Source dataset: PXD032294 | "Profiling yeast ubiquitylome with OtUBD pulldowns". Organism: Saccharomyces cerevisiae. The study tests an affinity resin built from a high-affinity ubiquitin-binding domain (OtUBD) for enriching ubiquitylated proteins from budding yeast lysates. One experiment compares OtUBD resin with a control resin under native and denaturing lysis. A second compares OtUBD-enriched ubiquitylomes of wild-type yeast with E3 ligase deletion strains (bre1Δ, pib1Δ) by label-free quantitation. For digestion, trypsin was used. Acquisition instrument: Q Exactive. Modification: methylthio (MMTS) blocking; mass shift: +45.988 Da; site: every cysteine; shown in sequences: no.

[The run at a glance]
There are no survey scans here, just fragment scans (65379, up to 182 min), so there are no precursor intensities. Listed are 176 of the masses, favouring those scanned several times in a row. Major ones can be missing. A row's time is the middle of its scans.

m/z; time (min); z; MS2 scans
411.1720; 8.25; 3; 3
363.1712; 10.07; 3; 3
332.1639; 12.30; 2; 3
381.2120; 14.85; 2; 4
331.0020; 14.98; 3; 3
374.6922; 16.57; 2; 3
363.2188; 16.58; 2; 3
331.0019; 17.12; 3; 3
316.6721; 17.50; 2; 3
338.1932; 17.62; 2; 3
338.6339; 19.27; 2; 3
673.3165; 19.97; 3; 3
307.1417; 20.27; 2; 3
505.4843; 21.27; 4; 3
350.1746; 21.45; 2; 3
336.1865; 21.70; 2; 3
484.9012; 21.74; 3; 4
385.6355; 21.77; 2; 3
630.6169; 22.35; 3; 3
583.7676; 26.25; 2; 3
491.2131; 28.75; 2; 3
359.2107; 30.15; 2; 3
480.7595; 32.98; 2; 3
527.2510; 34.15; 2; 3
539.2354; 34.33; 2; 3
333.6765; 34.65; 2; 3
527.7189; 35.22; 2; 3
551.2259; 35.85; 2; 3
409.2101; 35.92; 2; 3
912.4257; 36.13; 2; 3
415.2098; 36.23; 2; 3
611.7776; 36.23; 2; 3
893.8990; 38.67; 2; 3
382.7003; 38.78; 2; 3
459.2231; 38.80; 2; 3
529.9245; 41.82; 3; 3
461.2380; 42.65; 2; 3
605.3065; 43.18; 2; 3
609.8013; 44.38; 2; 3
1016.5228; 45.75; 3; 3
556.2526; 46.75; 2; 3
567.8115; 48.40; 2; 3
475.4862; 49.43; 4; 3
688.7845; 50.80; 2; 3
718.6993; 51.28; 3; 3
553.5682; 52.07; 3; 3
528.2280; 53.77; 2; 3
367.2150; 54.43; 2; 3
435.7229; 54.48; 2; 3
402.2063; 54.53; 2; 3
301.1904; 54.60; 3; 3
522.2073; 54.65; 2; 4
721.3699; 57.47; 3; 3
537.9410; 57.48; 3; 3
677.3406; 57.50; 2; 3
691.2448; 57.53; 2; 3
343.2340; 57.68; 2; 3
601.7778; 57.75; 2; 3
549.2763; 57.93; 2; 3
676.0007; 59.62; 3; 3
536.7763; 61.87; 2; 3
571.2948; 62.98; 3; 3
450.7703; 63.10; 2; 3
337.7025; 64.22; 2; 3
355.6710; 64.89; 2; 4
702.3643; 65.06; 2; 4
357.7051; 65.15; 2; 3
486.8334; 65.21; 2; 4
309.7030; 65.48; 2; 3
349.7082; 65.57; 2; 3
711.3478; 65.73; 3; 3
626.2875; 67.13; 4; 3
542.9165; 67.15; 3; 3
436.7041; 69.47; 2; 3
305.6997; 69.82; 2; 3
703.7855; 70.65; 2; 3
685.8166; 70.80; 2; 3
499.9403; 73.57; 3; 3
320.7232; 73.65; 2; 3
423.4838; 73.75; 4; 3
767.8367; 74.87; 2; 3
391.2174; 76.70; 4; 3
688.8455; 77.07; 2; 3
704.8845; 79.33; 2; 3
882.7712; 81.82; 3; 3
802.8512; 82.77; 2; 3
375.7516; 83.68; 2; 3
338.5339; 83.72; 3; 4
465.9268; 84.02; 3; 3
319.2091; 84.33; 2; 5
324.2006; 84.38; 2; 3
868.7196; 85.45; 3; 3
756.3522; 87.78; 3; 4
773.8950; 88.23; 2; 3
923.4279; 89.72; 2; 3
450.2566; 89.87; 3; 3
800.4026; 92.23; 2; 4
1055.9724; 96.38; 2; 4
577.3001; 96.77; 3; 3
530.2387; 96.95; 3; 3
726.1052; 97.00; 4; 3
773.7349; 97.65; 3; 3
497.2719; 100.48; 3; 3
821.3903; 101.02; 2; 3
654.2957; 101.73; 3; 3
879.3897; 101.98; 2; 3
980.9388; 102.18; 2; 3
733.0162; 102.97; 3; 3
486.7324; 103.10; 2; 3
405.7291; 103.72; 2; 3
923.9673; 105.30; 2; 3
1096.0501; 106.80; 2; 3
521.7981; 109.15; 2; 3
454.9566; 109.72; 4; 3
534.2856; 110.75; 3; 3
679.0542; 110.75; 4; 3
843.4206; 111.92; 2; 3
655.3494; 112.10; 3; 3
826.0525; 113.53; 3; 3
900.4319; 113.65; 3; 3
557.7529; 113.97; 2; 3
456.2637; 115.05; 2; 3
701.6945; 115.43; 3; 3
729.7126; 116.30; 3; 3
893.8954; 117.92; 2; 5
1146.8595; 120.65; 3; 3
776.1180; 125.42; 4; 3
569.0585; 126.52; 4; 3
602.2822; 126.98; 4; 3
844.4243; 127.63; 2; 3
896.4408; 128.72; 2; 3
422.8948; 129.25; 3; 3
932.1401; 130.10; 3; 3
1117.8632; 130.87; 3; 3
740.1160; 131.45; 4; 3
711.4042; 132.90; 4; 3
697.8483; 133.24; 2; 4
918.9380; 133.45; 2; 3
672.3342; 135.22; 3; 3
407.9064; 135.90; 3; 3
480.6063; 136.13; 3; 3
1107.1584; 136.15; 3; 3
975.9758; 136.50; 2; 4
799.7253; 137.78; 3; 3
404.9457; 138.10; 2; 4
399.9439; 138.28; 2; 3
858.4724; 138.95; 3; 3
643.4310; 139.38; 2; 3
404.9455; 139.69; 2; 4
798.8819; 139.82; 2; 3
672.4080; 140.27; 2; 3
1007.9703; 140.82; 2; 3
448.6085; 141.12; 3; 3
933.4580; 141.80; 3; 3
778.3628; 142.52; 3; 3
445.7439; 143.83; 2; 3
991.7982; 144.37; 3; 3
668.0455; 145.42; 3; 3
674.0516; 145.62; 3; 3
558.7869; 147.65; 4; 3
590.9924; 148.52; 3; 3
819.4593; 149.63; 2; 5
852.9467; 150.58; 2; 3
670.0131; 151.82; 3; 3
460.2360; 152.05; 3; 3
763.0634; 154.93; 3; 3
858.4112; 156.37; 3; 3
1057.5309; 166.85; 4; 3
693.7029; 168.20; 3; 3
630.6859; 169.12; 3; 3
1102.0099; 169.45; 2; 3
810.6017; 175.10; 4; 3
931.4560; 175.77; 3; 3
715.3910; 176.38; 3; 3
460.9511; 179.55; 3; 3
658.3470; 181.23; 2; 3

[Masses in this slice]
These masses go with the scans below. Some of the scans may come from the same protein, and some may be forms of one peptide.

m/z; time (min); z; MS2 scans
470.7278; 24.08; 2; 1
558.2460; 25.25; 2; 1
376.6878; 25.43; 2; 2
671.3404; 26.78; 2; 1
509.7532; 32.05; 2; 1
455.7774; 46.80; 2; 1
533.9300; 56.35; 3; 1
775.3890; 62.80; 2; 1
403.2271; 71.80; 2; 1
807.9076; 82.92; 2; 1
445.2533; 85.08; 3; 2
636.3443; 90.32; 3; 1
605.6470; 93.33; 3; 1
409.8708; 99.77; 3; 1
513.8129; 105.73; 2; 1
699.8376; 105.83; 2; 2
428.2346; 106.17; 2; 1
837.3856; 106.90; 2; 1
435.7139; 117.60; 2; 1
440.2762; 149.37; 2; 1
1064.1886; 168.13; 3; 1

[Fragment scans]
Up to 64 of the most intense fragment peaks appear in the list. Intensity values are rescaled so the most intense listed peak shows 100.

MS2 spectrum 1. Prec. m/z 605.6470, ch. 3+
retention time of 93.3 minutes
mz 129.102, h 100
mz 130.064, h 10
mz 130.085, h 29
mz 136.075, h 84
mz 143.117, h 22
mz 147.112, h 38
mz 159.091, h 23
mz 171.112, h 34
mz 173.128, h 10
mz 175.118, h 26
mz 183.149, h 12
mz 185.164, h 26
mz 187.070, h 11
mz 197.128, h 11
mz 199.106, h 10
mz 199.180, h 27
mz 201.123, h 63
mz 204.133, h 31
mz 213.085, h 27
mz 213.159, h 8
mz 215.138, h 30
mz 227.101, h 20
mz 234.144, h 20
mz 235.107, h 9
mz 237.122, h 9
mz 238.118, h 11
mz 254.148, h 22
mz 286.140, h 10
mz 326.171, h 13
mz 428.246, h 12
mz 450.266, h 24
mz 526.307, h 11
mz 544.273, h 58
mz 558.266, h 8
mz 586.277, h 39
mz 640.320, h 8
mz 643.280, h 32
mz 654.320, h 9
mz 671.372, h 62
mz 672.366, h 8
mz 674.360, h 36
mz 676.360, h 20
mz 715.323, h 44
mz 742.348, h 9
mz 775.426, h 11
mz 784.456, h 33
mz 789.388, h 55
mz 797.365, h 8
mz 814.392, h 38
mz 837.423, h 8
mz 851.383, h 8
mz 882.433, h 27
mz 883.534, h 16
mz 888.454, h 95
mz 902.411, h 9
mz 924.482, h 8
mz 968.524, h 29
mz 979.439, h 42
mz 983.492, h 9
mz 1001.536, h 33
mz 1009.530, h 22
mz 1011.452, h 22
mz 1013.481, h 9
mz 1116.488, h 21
Top hit: DIKDENVIVDSHGFVK [99%]
Annotated peaks:
y1: 147.112
y3^2: 197.128
y4: 450.266
y6: 674.360
y7: 789.388
y8: 888.454
y9: 1001.536
b6: 715.323
b7: 814.392
y1-H2O: 129.102
y1-NH3: 130.085
b7-NH3: 797.365
a2: 201.123

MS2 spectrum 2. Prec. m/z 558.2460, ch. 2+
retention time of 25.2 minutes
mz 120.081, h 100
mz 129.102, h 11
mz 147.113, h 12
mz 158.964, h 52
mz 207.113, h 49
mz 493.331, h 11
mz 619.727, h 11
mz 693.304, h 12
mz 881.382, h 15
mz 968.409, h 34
Top hit: FSSTSEDSQK [90%]
Annotated peaks:
y1: 147.113
y6: 693.304
y8: 881.382
y9: 968.409
y1-H2O: 129.102
a2: 207.113
Imm-F: 120.081

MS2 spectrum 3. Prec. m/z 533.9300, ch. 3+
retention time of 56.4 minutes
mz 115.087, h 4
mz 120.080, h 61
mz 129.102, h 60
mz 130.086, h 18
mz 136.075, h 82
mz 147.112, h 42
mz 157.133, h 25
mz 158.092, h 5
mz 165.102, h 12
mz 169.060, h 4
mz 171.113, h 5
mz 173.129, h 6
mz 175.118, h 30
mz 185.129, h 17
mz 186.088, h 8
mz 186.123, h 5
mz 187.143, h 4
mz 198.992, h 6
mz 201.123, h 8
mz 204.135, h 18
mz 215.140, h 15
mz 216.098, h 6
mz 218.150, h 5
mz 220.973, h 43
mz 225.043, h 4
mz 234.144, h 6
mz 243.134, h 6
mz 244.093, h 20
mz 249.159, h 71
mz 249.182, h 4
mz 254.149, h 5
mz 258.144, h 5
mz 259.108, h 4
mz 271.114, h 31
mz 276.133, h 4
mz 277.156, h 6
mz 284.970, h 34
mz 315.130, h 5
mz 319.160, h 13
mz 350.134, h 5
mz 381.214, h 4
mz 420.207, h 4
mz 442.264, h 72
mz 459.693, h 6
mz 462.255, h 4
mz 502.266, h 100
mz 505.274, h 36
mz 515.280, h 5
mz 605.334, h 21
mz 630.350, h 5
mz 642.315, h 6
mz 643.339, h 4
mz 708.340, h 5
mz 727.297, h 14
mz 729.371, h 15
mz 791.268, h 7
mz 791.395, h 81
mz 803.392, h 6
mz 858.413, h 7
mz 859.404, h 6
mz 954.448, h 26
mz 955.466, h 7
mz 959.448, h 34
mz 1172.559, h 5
Top hit: IANENVTESHPNFK [99%]
Annotated peaks:
y1: 147.112
y4: 505.274
y6: 729.371
y7: 858.413
y8: 959.448
y10: 1172.559
y12^2: 708.340
b2: 185.129
y1-H2O: 129.102
y1-NH3: 130.086
y2-NH3: 277.156
y11-H2O^2: 642.315
a2: 157.133
ANE internal: 315.130
Imm-F: 120.080

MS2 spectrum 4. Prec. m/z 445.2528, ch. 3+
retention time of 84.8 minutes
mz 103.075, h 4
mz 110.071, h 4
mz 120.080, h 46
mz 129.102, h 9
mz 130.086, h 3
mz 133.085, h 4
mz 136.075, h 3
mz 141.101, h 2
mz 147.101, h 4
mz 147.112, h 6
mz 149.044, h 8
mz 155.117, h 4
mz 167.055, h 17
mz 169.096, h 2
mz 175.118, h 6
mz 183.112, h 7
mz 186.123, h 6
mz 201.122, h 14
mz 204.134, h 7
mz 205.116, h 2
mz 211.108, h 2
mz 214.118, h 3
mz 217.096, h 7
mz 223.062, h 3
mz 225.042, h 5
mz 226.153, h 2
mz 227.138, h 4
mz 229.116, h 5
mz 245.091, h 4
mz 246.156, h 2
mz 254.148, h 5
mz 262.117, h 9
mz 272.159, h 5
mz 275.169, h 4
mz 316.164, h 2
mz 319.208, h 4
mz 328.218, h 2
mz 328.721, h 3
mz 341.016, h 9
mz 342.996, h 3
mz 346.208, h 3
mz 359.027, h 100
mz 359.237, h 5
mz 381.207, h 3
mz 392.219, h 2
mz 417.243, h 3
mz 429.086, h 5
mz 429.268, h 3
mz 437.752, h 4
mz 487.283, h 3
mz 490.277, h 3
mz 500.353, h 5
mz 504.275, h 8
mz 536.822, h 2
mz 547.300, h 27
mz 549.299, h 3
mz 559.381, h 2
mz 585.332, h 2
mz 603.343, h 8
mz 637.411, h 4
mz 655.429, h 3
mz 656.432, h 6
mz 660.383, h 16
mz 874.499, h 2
Top hit: TVLNYIIGVVGW [35%]
Annotated peaks:
y2: 262.117
b2: 201.122
b8: 874.499
b2-H2O: 183.112
Imm-Y: 136.075

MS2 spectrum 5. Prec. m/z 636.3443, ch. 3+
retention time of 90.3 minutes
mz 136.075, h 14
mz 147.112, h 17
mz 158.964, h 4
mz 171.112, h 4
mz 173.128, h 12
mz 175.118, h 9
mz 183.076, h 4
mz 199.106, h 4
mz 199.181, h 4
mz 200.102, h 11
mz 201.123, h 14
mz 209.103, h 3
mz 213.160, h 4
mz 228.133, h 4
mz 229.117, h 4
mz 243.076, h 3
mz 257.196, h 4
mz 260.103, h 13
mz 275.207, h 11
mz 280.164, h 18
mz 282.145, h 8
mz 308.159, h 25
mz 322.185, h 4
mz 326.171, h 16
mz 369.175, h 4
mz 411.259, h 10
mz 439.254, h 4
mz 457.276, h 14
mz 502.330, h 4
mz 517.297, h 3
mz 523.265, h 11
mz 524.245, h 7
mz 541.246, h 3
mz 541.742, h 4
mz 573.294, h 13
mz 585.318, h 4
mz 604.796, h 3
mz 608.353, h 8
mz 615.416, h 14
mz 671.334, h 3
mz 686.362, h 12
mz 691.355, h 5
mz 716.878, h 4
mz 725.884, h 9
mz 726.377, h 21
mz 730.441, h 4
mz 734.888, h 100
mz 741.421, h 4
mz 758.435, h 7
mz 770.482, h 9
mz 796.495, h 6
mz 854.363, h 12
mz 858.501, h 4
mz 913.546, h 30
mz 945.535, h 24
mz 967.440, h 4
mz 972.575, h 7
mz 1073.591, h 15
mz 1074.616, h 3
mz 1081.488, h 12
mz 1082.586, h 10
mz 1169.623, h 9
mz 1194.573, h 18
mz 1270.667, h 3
Top hit: (-17.03)-QTLLPTTSHSQDINLKK [99%]
Annotated peaks:
y1: 147.112
y2: 275.207
y4: 502.330
y5: 615.416
y6: 730.441
y7: 858.501
y8: 945.535
y9: 1082.586
y10: 1169.623
y10^2: 585.318
y11: 1270.667
y12^2: 686.362
y13^2: 734.888
b3: 326.171
b4: 439.254
y2-H2O: 257.196
y13-H2O^2: 725.884
y13-NH3^2: 726.377
b3-H2O: 308.159
a4: 411.259
PT-CO internal: 171.112
PT internal: 199.106
DI-CO internal: 201.123
IN internal: 228.133
DI internal: 229.117
PTTSH internal: 524.245

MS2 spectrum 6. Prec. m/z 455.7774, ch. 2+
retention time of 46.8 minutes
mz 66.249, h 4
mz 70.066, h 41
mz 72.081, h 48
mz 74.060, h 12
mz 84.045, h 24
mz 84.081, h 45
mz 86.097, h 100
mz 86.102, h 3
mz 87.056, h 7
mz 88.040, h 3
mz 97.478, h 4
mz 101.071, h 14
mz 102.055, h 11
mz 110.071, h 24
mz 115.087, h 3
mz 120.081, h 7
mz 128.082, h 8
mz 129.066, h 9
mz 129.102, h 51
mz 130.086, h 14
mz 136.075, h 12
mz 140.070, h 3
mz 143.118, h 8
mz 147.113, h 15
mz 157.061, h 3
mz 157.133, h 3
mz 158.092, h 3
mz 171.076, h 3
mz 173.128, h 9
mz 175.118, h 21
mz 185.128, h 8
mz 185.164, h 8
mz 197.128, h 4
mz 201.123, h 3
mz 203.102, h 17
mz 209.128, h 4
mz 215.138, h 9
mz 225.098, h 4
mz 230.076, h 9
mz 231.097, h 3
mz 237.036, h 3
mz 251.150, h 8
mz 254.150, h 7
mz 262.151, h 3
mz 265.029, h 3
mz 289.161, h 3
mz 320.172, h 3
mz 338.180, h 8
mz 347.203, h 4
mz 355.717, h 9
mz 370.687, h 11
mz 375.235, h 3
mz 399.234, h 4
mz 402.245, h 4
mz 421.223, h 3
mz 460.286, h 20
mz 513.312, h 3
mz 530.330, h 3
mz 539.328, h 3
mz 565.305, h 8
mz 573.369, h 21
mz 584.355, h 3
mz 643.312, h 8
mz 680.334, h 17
Top hit: LSHLIATR [99%]
Annotated peaks:
y1: 175.118
y3: 347.203
y4: 460.286
y5: 573.369
y6^2: 355.717
y7^2: 399.234
b2: 201.123
b3: 338.180
y1-NH3: 158.092
b3-H2O: 320.172
a2: 173.128
Imm-T: 74.060
Imm-L/I: 86.097
Imm-H: 110.071

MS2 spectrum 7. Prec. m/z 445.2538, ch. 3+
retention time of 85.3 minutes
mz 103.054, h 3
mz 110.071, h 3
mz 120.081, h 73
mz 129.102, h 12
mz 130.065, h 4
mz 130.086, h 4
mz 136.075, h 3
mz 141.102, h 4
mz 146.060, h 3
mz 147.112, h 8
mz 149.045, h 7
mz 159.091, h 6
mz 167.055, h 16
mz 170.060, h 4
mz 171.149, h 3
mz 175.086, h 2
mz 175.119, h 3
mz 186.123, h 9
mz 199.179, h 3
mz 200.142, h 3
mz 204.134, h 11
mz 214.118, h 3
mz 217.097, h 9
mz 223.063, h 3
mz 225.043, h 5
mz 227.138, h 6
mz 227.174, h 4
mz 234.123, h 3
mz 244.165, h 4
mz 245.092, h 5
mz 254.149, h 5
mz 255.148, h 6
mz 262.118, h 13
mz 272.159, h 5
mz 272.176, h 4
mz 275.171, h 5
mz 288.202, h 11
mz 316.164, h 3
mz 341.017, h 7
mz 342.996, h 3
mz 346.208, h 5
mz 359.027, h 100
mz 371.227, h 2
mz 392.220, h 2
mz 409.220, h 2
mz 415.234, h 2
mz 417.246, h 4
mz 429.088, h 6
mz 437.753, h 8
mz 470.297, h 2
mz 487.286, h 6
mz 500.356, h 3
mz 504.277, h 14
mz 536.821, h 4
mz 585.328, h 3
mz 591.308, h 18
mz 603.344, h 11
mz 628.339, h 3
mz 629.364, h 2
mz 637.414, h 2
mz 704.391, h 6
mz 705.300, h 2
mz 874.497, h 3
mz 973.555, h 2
Top hit: TVLNYIIGVVGW [75%]
Annotated peaks:
y2: 262.118
b5: 591.308
b6: 704.391
b8: 874.497
b9: 973.555
Imm-Y: 136.075
Imm-W: 159.091

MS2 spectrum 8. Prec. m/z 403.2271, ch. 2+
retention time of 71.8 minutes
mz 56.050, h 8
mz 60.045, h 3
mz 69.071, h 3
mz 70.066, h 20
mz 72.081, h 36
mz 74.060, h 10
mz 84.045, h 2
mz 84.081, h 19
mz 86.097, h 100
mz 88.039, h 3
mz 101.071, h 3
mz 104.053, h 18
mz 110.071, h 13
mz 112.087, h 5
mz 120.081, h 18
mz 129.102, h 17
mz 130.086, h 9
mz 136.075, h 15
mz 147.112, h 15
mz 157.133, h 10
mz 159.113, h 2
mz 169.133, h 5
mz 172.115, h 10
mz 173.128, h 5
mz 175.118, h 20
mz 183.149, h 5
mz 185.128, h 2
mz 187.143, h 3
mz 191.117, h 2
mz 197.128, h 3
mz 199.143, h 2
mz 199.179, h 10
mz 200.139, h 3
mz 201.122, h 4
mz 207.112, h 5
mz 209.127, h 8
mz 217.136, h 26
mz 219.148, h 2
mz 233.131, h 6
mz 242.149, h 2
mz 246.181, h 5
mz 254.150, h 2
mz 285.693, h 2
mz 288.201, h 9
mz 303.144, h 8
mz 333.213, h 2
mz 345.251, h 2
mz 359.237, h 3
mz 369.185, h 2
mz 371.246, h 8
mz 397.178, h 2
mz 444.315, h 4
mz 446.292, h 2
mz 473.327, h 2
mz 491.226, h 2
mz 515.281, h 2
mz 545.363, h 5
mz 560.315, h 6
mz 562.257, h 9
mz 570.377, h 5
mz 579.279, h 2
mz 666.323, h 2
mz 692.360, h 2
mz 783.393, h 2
Top hit: unassigned

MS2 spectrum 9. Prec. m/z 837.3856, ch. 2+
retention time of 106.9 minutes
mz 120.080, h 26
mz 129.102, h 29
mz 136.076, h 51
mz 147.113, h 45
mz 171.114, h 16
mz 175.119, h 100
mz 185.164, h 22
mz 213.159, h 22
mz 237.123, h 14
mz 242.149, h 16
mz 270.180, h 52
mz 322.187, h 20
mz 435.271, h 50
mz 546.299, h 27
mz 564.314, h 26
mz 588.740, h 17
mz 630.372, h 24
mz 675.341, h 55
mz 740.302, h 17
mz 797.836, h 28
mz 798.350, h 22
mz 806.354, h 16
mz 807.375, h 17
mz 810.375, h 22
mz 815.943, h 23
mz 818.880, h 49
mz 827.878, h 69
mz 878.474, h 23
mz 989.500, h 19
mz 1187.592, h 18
Top hit: unidentified

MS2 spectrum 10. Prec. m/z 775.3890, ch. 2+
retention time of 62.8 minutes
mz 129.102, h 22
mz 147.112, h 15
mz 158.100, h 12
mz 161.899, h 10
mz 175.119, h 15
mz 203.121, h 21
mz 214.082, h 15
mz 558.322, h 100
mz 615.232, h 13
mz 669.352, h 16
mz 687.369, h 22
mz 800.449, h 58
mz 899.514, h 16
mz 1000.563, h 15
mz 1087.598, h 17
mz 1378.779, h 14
Top hit: SGSSGSSTVIEPSNIK [90%]
Annotated peaks:
y1: 147.112
y5: 558.322
y6: 687.369
y7: 800.449
y8: 899.514
y9: 1000.563
y10: 1087.598
y1-H2O: 129.102
y6-H2O: 669.352
b3-H2O: 214.082

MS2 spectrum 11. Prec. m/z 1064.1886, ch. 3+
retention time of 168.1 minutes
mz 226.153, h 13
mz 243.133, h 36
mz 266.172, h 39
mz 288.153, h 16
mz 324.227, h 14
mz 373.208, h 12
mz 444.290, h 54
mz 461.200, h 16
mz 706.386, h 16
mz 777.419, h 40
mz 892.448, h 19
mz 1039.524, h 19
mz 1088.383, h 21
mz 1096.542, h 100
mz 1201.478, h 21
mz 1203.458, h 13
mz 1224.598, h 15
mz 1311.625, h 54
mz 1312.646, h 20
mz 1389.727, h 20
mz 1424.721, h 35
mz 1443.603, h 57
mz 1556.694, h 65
Top hit: LEIPEFMHDESDIPILSQGFDAFDGLVR [90%]
Annotated peaks:
y4: 444.290
y6: 706.386
y7: 777.419
y8: 892.448
y9: 1039.524
y10: 1096.542
y11: 1224.598
y12: 1311.625
y13: 1424.721
b2: 243.133
b12: 1443.603
b13: 1556.694
IPI internal: 324.227

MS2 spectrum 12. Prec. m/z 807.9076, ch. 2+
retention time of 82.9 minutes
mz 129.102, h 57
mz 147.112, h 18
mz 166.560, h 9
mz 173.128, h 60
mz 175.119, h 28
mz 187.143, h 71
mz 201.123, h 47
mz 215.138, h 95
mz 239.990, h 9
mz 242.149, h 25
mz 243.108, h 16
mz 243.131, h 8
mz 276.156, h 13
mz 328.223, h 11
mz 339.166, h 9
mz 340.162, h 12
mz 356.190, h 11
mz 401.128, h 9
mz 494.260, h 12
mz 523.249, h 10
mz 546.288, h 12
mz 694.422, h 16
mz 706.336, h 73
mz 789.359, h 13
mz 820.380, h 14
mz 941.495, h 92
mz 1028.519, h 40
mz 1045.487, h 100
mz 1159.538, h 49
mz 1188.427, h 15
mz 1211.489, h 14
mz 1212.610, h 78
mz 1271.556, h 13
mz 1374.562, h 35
Top hit: TLIQNPQNPDFAEK [99%]
Annotated peaks:
y1: 147.112
y2: 276.156
y4: 494.260
y6: 706.336
y7: 820.380
y9: 1045.487
y9^2: 523.249
y10: 1159.538
b2: 215.138
b3: 328.223
y1-H2O: 129.102
a2: 187.143
IQ internal: 242.149
QN internal: 243.108
QNP internal: 340.162
IQN internal: 356.190

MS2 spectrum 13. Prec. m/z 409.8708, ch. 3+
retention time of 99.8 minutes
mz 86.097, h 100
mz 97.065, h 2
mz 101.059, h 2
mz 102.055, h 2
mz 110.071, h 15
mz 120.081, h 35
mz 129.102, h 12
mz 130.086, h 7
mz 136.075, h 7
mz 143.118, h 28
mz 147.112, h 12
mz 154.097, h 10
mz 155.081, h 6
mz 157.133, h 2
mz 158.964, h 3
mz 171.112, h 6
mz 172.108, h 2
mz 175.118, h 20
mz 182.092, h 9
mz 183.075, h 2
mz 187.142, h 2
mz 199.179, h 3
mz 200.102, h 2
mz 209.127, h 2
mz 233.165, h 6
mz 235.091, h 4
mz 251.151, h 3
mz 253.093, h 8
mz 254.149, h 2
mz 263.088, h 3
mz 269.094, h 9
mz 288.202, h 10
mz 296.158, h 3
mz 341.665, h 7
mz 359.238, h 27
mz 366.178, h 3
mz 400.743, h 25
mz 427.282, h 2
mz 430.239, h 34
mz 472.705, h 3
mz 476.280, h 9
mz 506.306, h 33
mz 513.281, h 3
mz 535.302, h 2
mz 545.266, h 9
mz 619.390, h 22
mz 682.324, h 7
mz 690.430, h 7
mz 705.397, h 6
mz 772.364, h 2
Top hit: GLLCLHDPASR [99%]
Annotated peaks:
y1: 175.118
y4: 430.239
y5: 545.266
y6: 682.324
y6^2: 341.665
y8^2: 472.705
b2: 171.112
a2: 143.118
LC-CO internal: 235.091
LH internal: 251.151
HD internal: 253.093
LC internal: 263.088
LHD internal: 366.178
Imm-L/I: 86.097
Imm-H: 110.071

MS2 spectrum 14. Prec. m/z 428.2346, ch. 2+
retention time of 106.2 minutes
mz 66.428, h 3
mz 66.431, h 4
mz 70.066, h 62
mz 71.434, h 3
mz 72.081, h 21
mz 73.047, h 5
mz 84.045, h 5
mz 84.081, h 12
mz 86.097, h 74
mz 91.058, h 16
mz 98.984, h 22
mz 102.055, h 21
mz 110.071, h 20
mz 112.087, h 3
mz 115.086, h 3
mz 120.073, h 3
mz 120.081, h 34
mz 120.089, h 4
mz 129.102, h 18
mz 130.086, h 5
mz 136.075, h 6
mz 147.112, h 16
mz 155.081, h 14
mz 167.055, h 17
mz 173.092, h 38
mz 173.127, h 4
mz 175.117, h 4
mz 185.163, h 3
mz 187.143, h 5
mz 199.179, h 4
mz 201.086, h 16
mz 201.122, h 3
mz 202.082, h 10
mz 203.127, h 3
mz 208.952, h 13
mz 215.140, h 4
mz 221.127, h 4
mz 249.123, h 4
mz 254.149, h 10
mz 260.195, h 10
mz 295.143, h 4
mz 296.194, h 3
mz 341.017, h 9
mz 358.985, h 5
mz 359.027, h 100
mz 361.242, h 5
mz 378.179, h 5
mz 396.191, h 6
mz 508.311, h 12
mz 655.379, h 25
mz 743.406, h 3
Top hit: AEFFTLK [99%]
Annotated peaks:
y1: 147.112
y2: 260.195
y3: 361.242
y4: 508.311
y5: 655.379
b2: 201.086
y1-H2O: 129.102
y1-NH3: 130.086
a2: 173.092
FFT-H2O internal: 378.179
FFT internal: 396.191
Imm-E-H2O: 84.045
Imm-K-NH3: 84.081
Imm-L/I: 86.097
Imm-E: 102.055
Imm-F: 120.081

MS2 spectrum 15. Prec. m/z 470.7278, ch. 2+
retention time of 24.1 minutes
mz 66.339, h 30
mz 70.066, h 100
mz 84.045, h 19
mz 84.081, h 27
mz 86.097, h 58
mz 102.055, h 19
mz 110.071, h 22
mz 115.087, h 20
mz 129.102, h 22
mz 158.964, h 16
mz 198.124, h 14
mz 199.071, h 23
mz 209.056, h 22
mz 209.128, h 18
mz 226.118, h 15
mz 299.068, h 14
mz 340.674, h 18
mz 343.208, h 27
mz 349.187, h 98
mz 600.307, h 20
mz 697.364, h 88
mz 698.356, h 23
Top hit: ENPQEAPR [90%]
Annotated peaks:
y3: 343.208
y5: 600.307
y6: 697.364
y6^2: 349.187
y6-NH3^2: 340.674
a1: 102.055
PQ-CO internal: 198.124
PQ internal: 226.118
Imm-P: 70.066
Imm-E-H2O: 84.045

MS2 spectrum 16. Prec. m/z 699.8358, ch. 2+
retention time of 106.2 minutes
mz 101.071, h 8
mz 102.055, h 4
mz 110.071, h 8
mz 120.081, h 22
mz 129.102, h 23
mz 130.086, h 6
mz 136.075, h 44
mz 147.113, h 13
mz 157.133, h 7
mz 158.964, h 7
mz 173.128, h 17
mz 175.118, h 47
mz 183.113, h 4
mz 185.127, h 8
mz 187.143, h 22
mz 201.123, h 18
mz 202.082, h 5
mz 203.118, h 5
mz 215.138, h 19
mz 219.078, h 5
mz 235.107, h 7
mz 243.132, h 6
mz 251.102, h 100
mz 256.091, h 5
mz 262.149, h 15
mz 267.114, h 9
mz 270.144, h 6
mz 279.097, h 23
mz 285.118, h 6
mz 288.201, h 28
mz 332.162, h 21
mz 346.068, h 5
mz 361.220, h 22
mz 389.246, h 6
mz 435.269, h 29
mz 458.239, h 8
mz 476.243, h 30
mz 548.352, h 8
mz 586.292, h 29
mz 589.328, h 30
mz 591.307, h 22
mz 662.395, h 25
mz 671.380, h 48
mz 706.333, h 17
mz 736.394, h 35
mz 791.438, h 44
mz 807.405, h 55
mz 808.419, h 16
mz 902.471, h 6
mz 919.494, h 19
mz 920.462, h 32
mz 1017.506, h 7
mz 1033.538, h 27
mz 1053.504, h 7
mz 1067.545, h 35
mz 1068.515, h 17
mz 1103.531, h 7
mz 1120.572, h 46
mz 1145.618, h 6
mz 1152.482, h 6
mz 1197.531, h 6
Top hit: DYSNQENLFLR [99%]
Annotated peaks:
y1: 175.118
y2: 288.201
y3: 435.269
y4: 548.352
y5: 662.395
y6: 791.438
y7: 919.494
y8: 1033.538
y9: 1120.572
b2: 279.097
y7-NH3: 902.471
a2: 251.102
SN internal: 202.082
Imm-Q: 101.071
Imm-E: 102.055
Imm-F: 120.081
Imm-Y: 136.075

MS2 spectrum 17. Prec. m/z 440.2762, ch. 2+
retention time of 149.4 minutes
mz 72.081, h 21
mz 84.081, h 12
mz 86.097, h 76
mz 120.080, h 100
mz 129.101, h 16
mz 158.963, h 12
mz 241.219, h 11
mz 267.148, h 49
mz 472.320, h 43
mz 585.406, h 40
Top hit: FFIALLR [60%]
Annotated peaks:
y4: 472.320
y5: 585.406
a2: 267.148
Imm-L/I: 86.097
Imm-F: 120.080

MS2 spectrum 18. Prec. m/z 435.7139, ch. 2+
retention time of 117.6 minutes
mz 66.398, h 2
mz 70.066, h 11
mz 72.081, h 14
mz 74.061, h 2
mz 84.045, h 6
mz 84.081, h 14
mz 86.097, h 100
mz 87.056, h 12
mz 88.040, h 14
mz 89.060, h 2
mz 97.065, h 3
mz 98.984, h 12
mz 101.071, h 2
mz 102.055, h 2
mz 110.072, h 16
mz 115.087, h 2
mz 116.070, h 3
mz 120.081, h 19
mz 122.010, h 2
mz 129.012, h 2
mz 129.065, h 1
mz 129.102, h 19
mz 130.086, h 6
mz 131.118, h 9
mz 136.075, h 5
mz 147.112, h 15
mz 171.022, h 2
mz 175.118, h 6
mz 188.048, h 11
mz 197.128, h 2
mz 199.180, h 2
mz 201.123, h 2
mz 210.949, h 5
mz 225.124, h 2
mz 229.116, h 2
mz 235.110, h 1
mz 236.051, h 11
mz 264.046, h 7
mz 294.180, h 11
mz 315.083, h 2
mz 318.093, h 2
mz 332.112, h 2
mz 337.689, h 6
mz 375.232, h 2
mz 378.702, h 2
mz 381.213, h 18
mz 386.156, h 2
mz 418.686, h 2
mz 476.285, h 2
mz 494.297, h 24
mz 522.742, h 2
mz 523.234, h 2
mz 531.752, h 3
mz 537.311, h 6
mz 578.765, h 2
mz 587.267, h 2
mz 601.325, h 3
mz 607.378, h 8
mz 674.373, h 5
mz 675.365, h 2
Top hit: NCILSFK [99%]
Annotated peaks:
y1: 147.112
y2: 294.180
y3: 381.213
y4: 494.297
y5: 607.378
b2: 264.046
y1-H2O: 129.102
y1-NH3: 130.086
y4-H2O: 476.285
a1: 87.056
a2: 236.051
LS internal: 201.123
Imm-K-NH3: 84.081
Imm-L/I: 86.097
Imm-F: 120.081

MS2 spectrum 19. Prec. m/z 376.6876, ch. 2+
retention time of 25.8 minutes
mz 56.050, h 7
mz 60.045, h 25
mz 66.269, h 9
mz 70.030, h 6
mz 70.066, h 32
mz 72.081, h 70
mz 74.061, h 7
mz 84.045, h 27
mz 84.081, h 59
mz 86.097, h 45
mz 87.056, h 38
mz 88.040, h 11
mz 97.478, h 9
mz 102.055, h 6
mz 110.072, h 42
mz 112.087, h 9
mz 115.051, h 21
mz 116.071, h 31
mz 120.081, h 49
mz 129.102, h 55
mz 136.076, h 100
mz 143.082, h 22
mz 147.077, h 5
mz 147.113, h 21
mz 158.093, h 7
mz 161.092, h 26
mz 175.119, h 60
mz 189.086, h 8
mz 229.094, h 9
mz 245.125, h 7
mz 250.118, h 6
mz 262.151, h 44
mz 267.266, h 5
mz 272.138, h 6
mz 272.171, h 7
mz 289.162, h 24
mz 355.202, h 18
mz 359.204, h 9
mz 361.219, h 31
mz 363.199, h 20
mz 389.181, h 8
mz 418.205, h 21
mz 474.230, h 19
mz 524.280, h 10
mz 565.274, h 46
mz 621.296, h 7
Top hit: GGNYVSR [98%]
Annotated peaks:
y1: 175.119
y2: 262.151
y3: 361.219
y4: 524.280
b2: 115.051
b3: 229.094
y1-NH3: 158.093
y2-NH3: 245.125
y5-NH3: 621.296
a2: 87.056
Imm-S: 60.045
Imm-V: 72.081
Imm-R-NH3: 112.087
Imm-Y: 136.076

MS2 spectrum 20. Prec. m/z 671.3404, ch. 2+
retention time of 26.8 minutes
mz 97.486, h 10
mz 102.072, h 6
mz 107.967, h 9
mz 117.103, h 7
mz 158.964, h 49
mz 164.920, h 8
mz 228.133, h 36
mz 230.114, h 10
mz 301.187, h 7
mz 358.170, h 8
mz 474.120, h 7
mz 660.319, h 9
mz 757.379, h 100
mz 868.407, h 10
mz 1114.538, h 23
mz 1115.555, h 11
Top hit: VQTQQPPSQSNK [90%]
Annotated peaks:
y6: 660.319
y7: 757.379
y10: 1114.538
b2: 228.133
y8-NH3: 868.407
a3: 301.187
QT internal: 230.114
QTQ internal: 358.170

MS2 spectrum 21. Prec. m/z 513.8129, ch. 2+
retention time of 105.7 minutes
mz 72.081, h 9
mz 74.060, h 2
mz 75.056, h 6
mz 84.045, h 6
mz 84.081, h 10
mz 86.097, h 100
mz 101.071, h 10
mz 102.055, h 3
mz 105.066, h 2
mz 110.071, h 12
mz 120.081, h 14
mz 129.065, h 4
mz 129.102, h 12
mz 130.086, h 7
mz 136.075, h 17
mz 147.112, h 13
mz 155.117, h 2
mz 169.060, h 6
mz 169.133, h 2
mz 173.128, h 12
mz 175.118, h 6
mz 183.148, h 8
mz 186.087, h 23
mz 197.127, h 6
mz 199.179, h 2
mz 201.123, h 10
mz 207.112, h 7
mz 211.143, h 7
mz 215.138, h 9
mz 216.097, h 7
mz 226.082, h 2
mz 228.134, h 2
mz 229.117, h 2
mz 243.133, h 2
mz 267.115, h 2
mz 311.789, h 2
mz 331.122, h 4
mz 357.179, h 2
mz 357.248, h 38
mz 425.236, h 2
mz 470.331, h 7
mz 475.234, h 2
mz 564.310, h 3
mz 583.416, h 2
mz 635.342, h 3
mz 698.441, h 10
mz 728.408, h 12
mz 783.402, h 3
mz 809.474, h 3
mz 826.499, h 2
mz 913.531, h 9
Top hit: LSQDILPLK [99%]
Annotated peaks:
y1: 147.112
y3: 357.248
y4: 470.331
y5: 583.416
y6: 698.441
y7: 826.499
y8: 913.531
b2: 201.123
y1-H2O: 129.102
y1-NH3: 130.086
y7-NH3: 809.474
a2: 173.128
LP-CO internal: 183.148
LP internal: 211.143
SQ internal: 216.097
DI internal: 229.117
SQD internal: 331.122
Imm-Q-NH3: 84.045
Imm-K-NH3: 84.081
Imm-L/I: 86.097
Imm-Q: 101.071

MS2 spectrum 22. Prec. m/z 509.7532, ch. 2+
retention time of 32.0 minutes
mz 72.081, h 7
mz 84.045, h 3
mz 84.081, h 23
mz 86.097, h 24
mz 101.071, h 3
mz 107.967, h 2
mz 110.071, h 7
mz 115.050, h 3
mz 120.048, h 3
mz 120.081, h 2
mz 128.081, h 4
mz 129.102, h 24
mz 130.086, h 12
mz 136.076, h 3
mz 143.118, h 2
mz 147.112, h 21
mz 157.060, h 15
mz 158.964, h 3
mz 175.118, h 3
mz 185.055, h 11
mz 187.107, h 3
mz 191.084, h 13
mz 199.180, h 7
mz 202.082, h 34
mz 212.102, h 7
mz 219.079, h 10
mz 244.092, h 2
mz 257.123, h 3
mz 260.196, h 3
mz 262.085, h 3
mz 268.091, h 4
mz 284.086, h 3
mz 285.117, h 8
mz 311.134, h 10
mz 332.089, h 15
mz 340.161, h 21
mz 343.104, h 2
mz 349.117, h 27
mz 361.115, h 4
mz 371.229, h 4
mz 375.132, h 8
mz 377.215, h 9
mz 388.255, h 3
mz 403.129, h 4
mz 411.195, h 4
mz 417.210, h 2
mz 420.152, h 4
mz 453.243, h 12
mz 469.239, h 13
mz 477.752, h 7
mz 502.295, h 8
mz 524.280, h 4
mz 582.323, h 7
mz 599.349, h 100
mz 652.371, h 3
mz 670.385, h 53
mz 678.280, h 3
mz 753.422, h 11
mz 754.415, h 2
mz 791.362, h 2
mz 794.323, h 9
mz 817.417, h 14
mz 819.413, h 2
Top hit: SNM(+15.99)APNQLK [99%]
Annotated peaks:
y1: 147.112
y2: 260.196
y3: 388.255
y4: 502.295
y5: 599.349
y6: 670.385
y7: 817.417
b2: 202.082
b3: 349.117
b4: 420.152
y1-H2O: 129.102
y1-NH3: 130.086
y3-NH3: 371.229
y5-NH3: 582.323
y7-CH4SO: 753.422
b2-NH3: 185.055
b3-CH4SO: 285.117
b3-NH3: 332.089
b4-NH3: 403.129
prec-CH4SO^2: 477.752
M(+15.99)A-CO internal: 191.084
PN internal: 212.102
M(+15.99)A internal: 219.079
NM(+15.99) internal: 262.085
PNQ internal: 340.161
APNQ internal: 411.195
PNQL internal: 453.243
Imm-Q-NH3: 84.045
Imm-K-NH3: 84.081
Imm-L/I: 86.097
Imm-Q: 101.071

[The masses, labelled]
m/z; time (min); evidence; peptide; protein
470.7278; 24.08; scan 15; ENPQEAPR; TRA1
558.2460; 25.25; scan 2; FSSTSEDSQK; YDL073W
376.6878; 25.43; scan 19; GGNYVSR; THO2
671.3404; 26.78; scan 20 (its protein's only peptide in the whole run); VQTQQPPSQSNK; MME1 (rests on one peptide)
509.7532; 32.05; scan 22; SNM(+15.99)APNQLK; TPO3
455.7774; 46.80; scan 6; LSHLIATR; OCH1
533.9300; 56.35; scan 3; IANENVTESHPNFK; YDL073W
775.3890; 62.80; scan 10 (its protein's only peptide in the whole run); SGSSGSSTVIEPSNIK; YPT11 (rests on one peptide)
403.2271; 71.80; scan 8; unlabelled; -
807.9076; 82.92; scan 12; TLIQNPQNPDFAEK; THO2
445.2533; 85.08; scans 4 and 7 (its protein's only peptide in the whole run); TVLNYIIGVVGW (uncertain); KCH1, if the peptide is right (rests on one peptide)
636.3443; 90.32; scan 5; (-17.03)-QTLLPTTSHSQDINLKK; OCH1
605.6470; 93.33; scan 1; DIKDENVIVDSHGFVK; PSK2
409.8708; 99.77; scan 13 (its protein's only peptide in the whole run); GLLCLHDPASR; ENV7 (rests on one peptide)
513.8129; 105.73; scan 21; LSQDILPLK; THO2
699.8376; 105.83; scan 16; DYSNQENLFLR; TRA1
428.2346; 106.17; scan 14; AEFFTLK; TRA1
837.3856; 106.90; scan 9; unlabelled; -
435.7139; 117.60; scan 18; NCILSFK; TRM82
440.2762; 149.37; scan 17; FFIALLR (uncertain); THO2, if the peptide is right
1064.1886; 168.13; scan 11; LEIPEFMHDESDIPILSQGFDAFDGLVR; HCH1

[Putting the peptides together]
- Scans 2 and 3: 2 peptides of UPF0592 protein YDL073W (YDL073W, Q07454). These scans cover residues 355-368 and 724-733 of its 984 residues.
- Scans 5 and 6: 2 peptides of Initiation-specific alpha-1,6-mannosyltransferase (OCH1, P31755). These scans cover residues 5-12 and 50-66 of its 480 residues.
- Scans 12, 19 and 21: 3 peptides of THO complex subunit 2 (THO2, P53552). These scans cover residues 621-629, 1357-1370 and 1588-1594 of its 1597 residues. Scan 17 may belong here too.
- Scans 14, 15 and 16: 3 peptides of SAGA complex/NuA4 acetyltransferase complex subunit TRA1 (TRA1, P38811). These scans cover residues 452-459, 1071-1081 and 3020-3026 of its 3744 residues.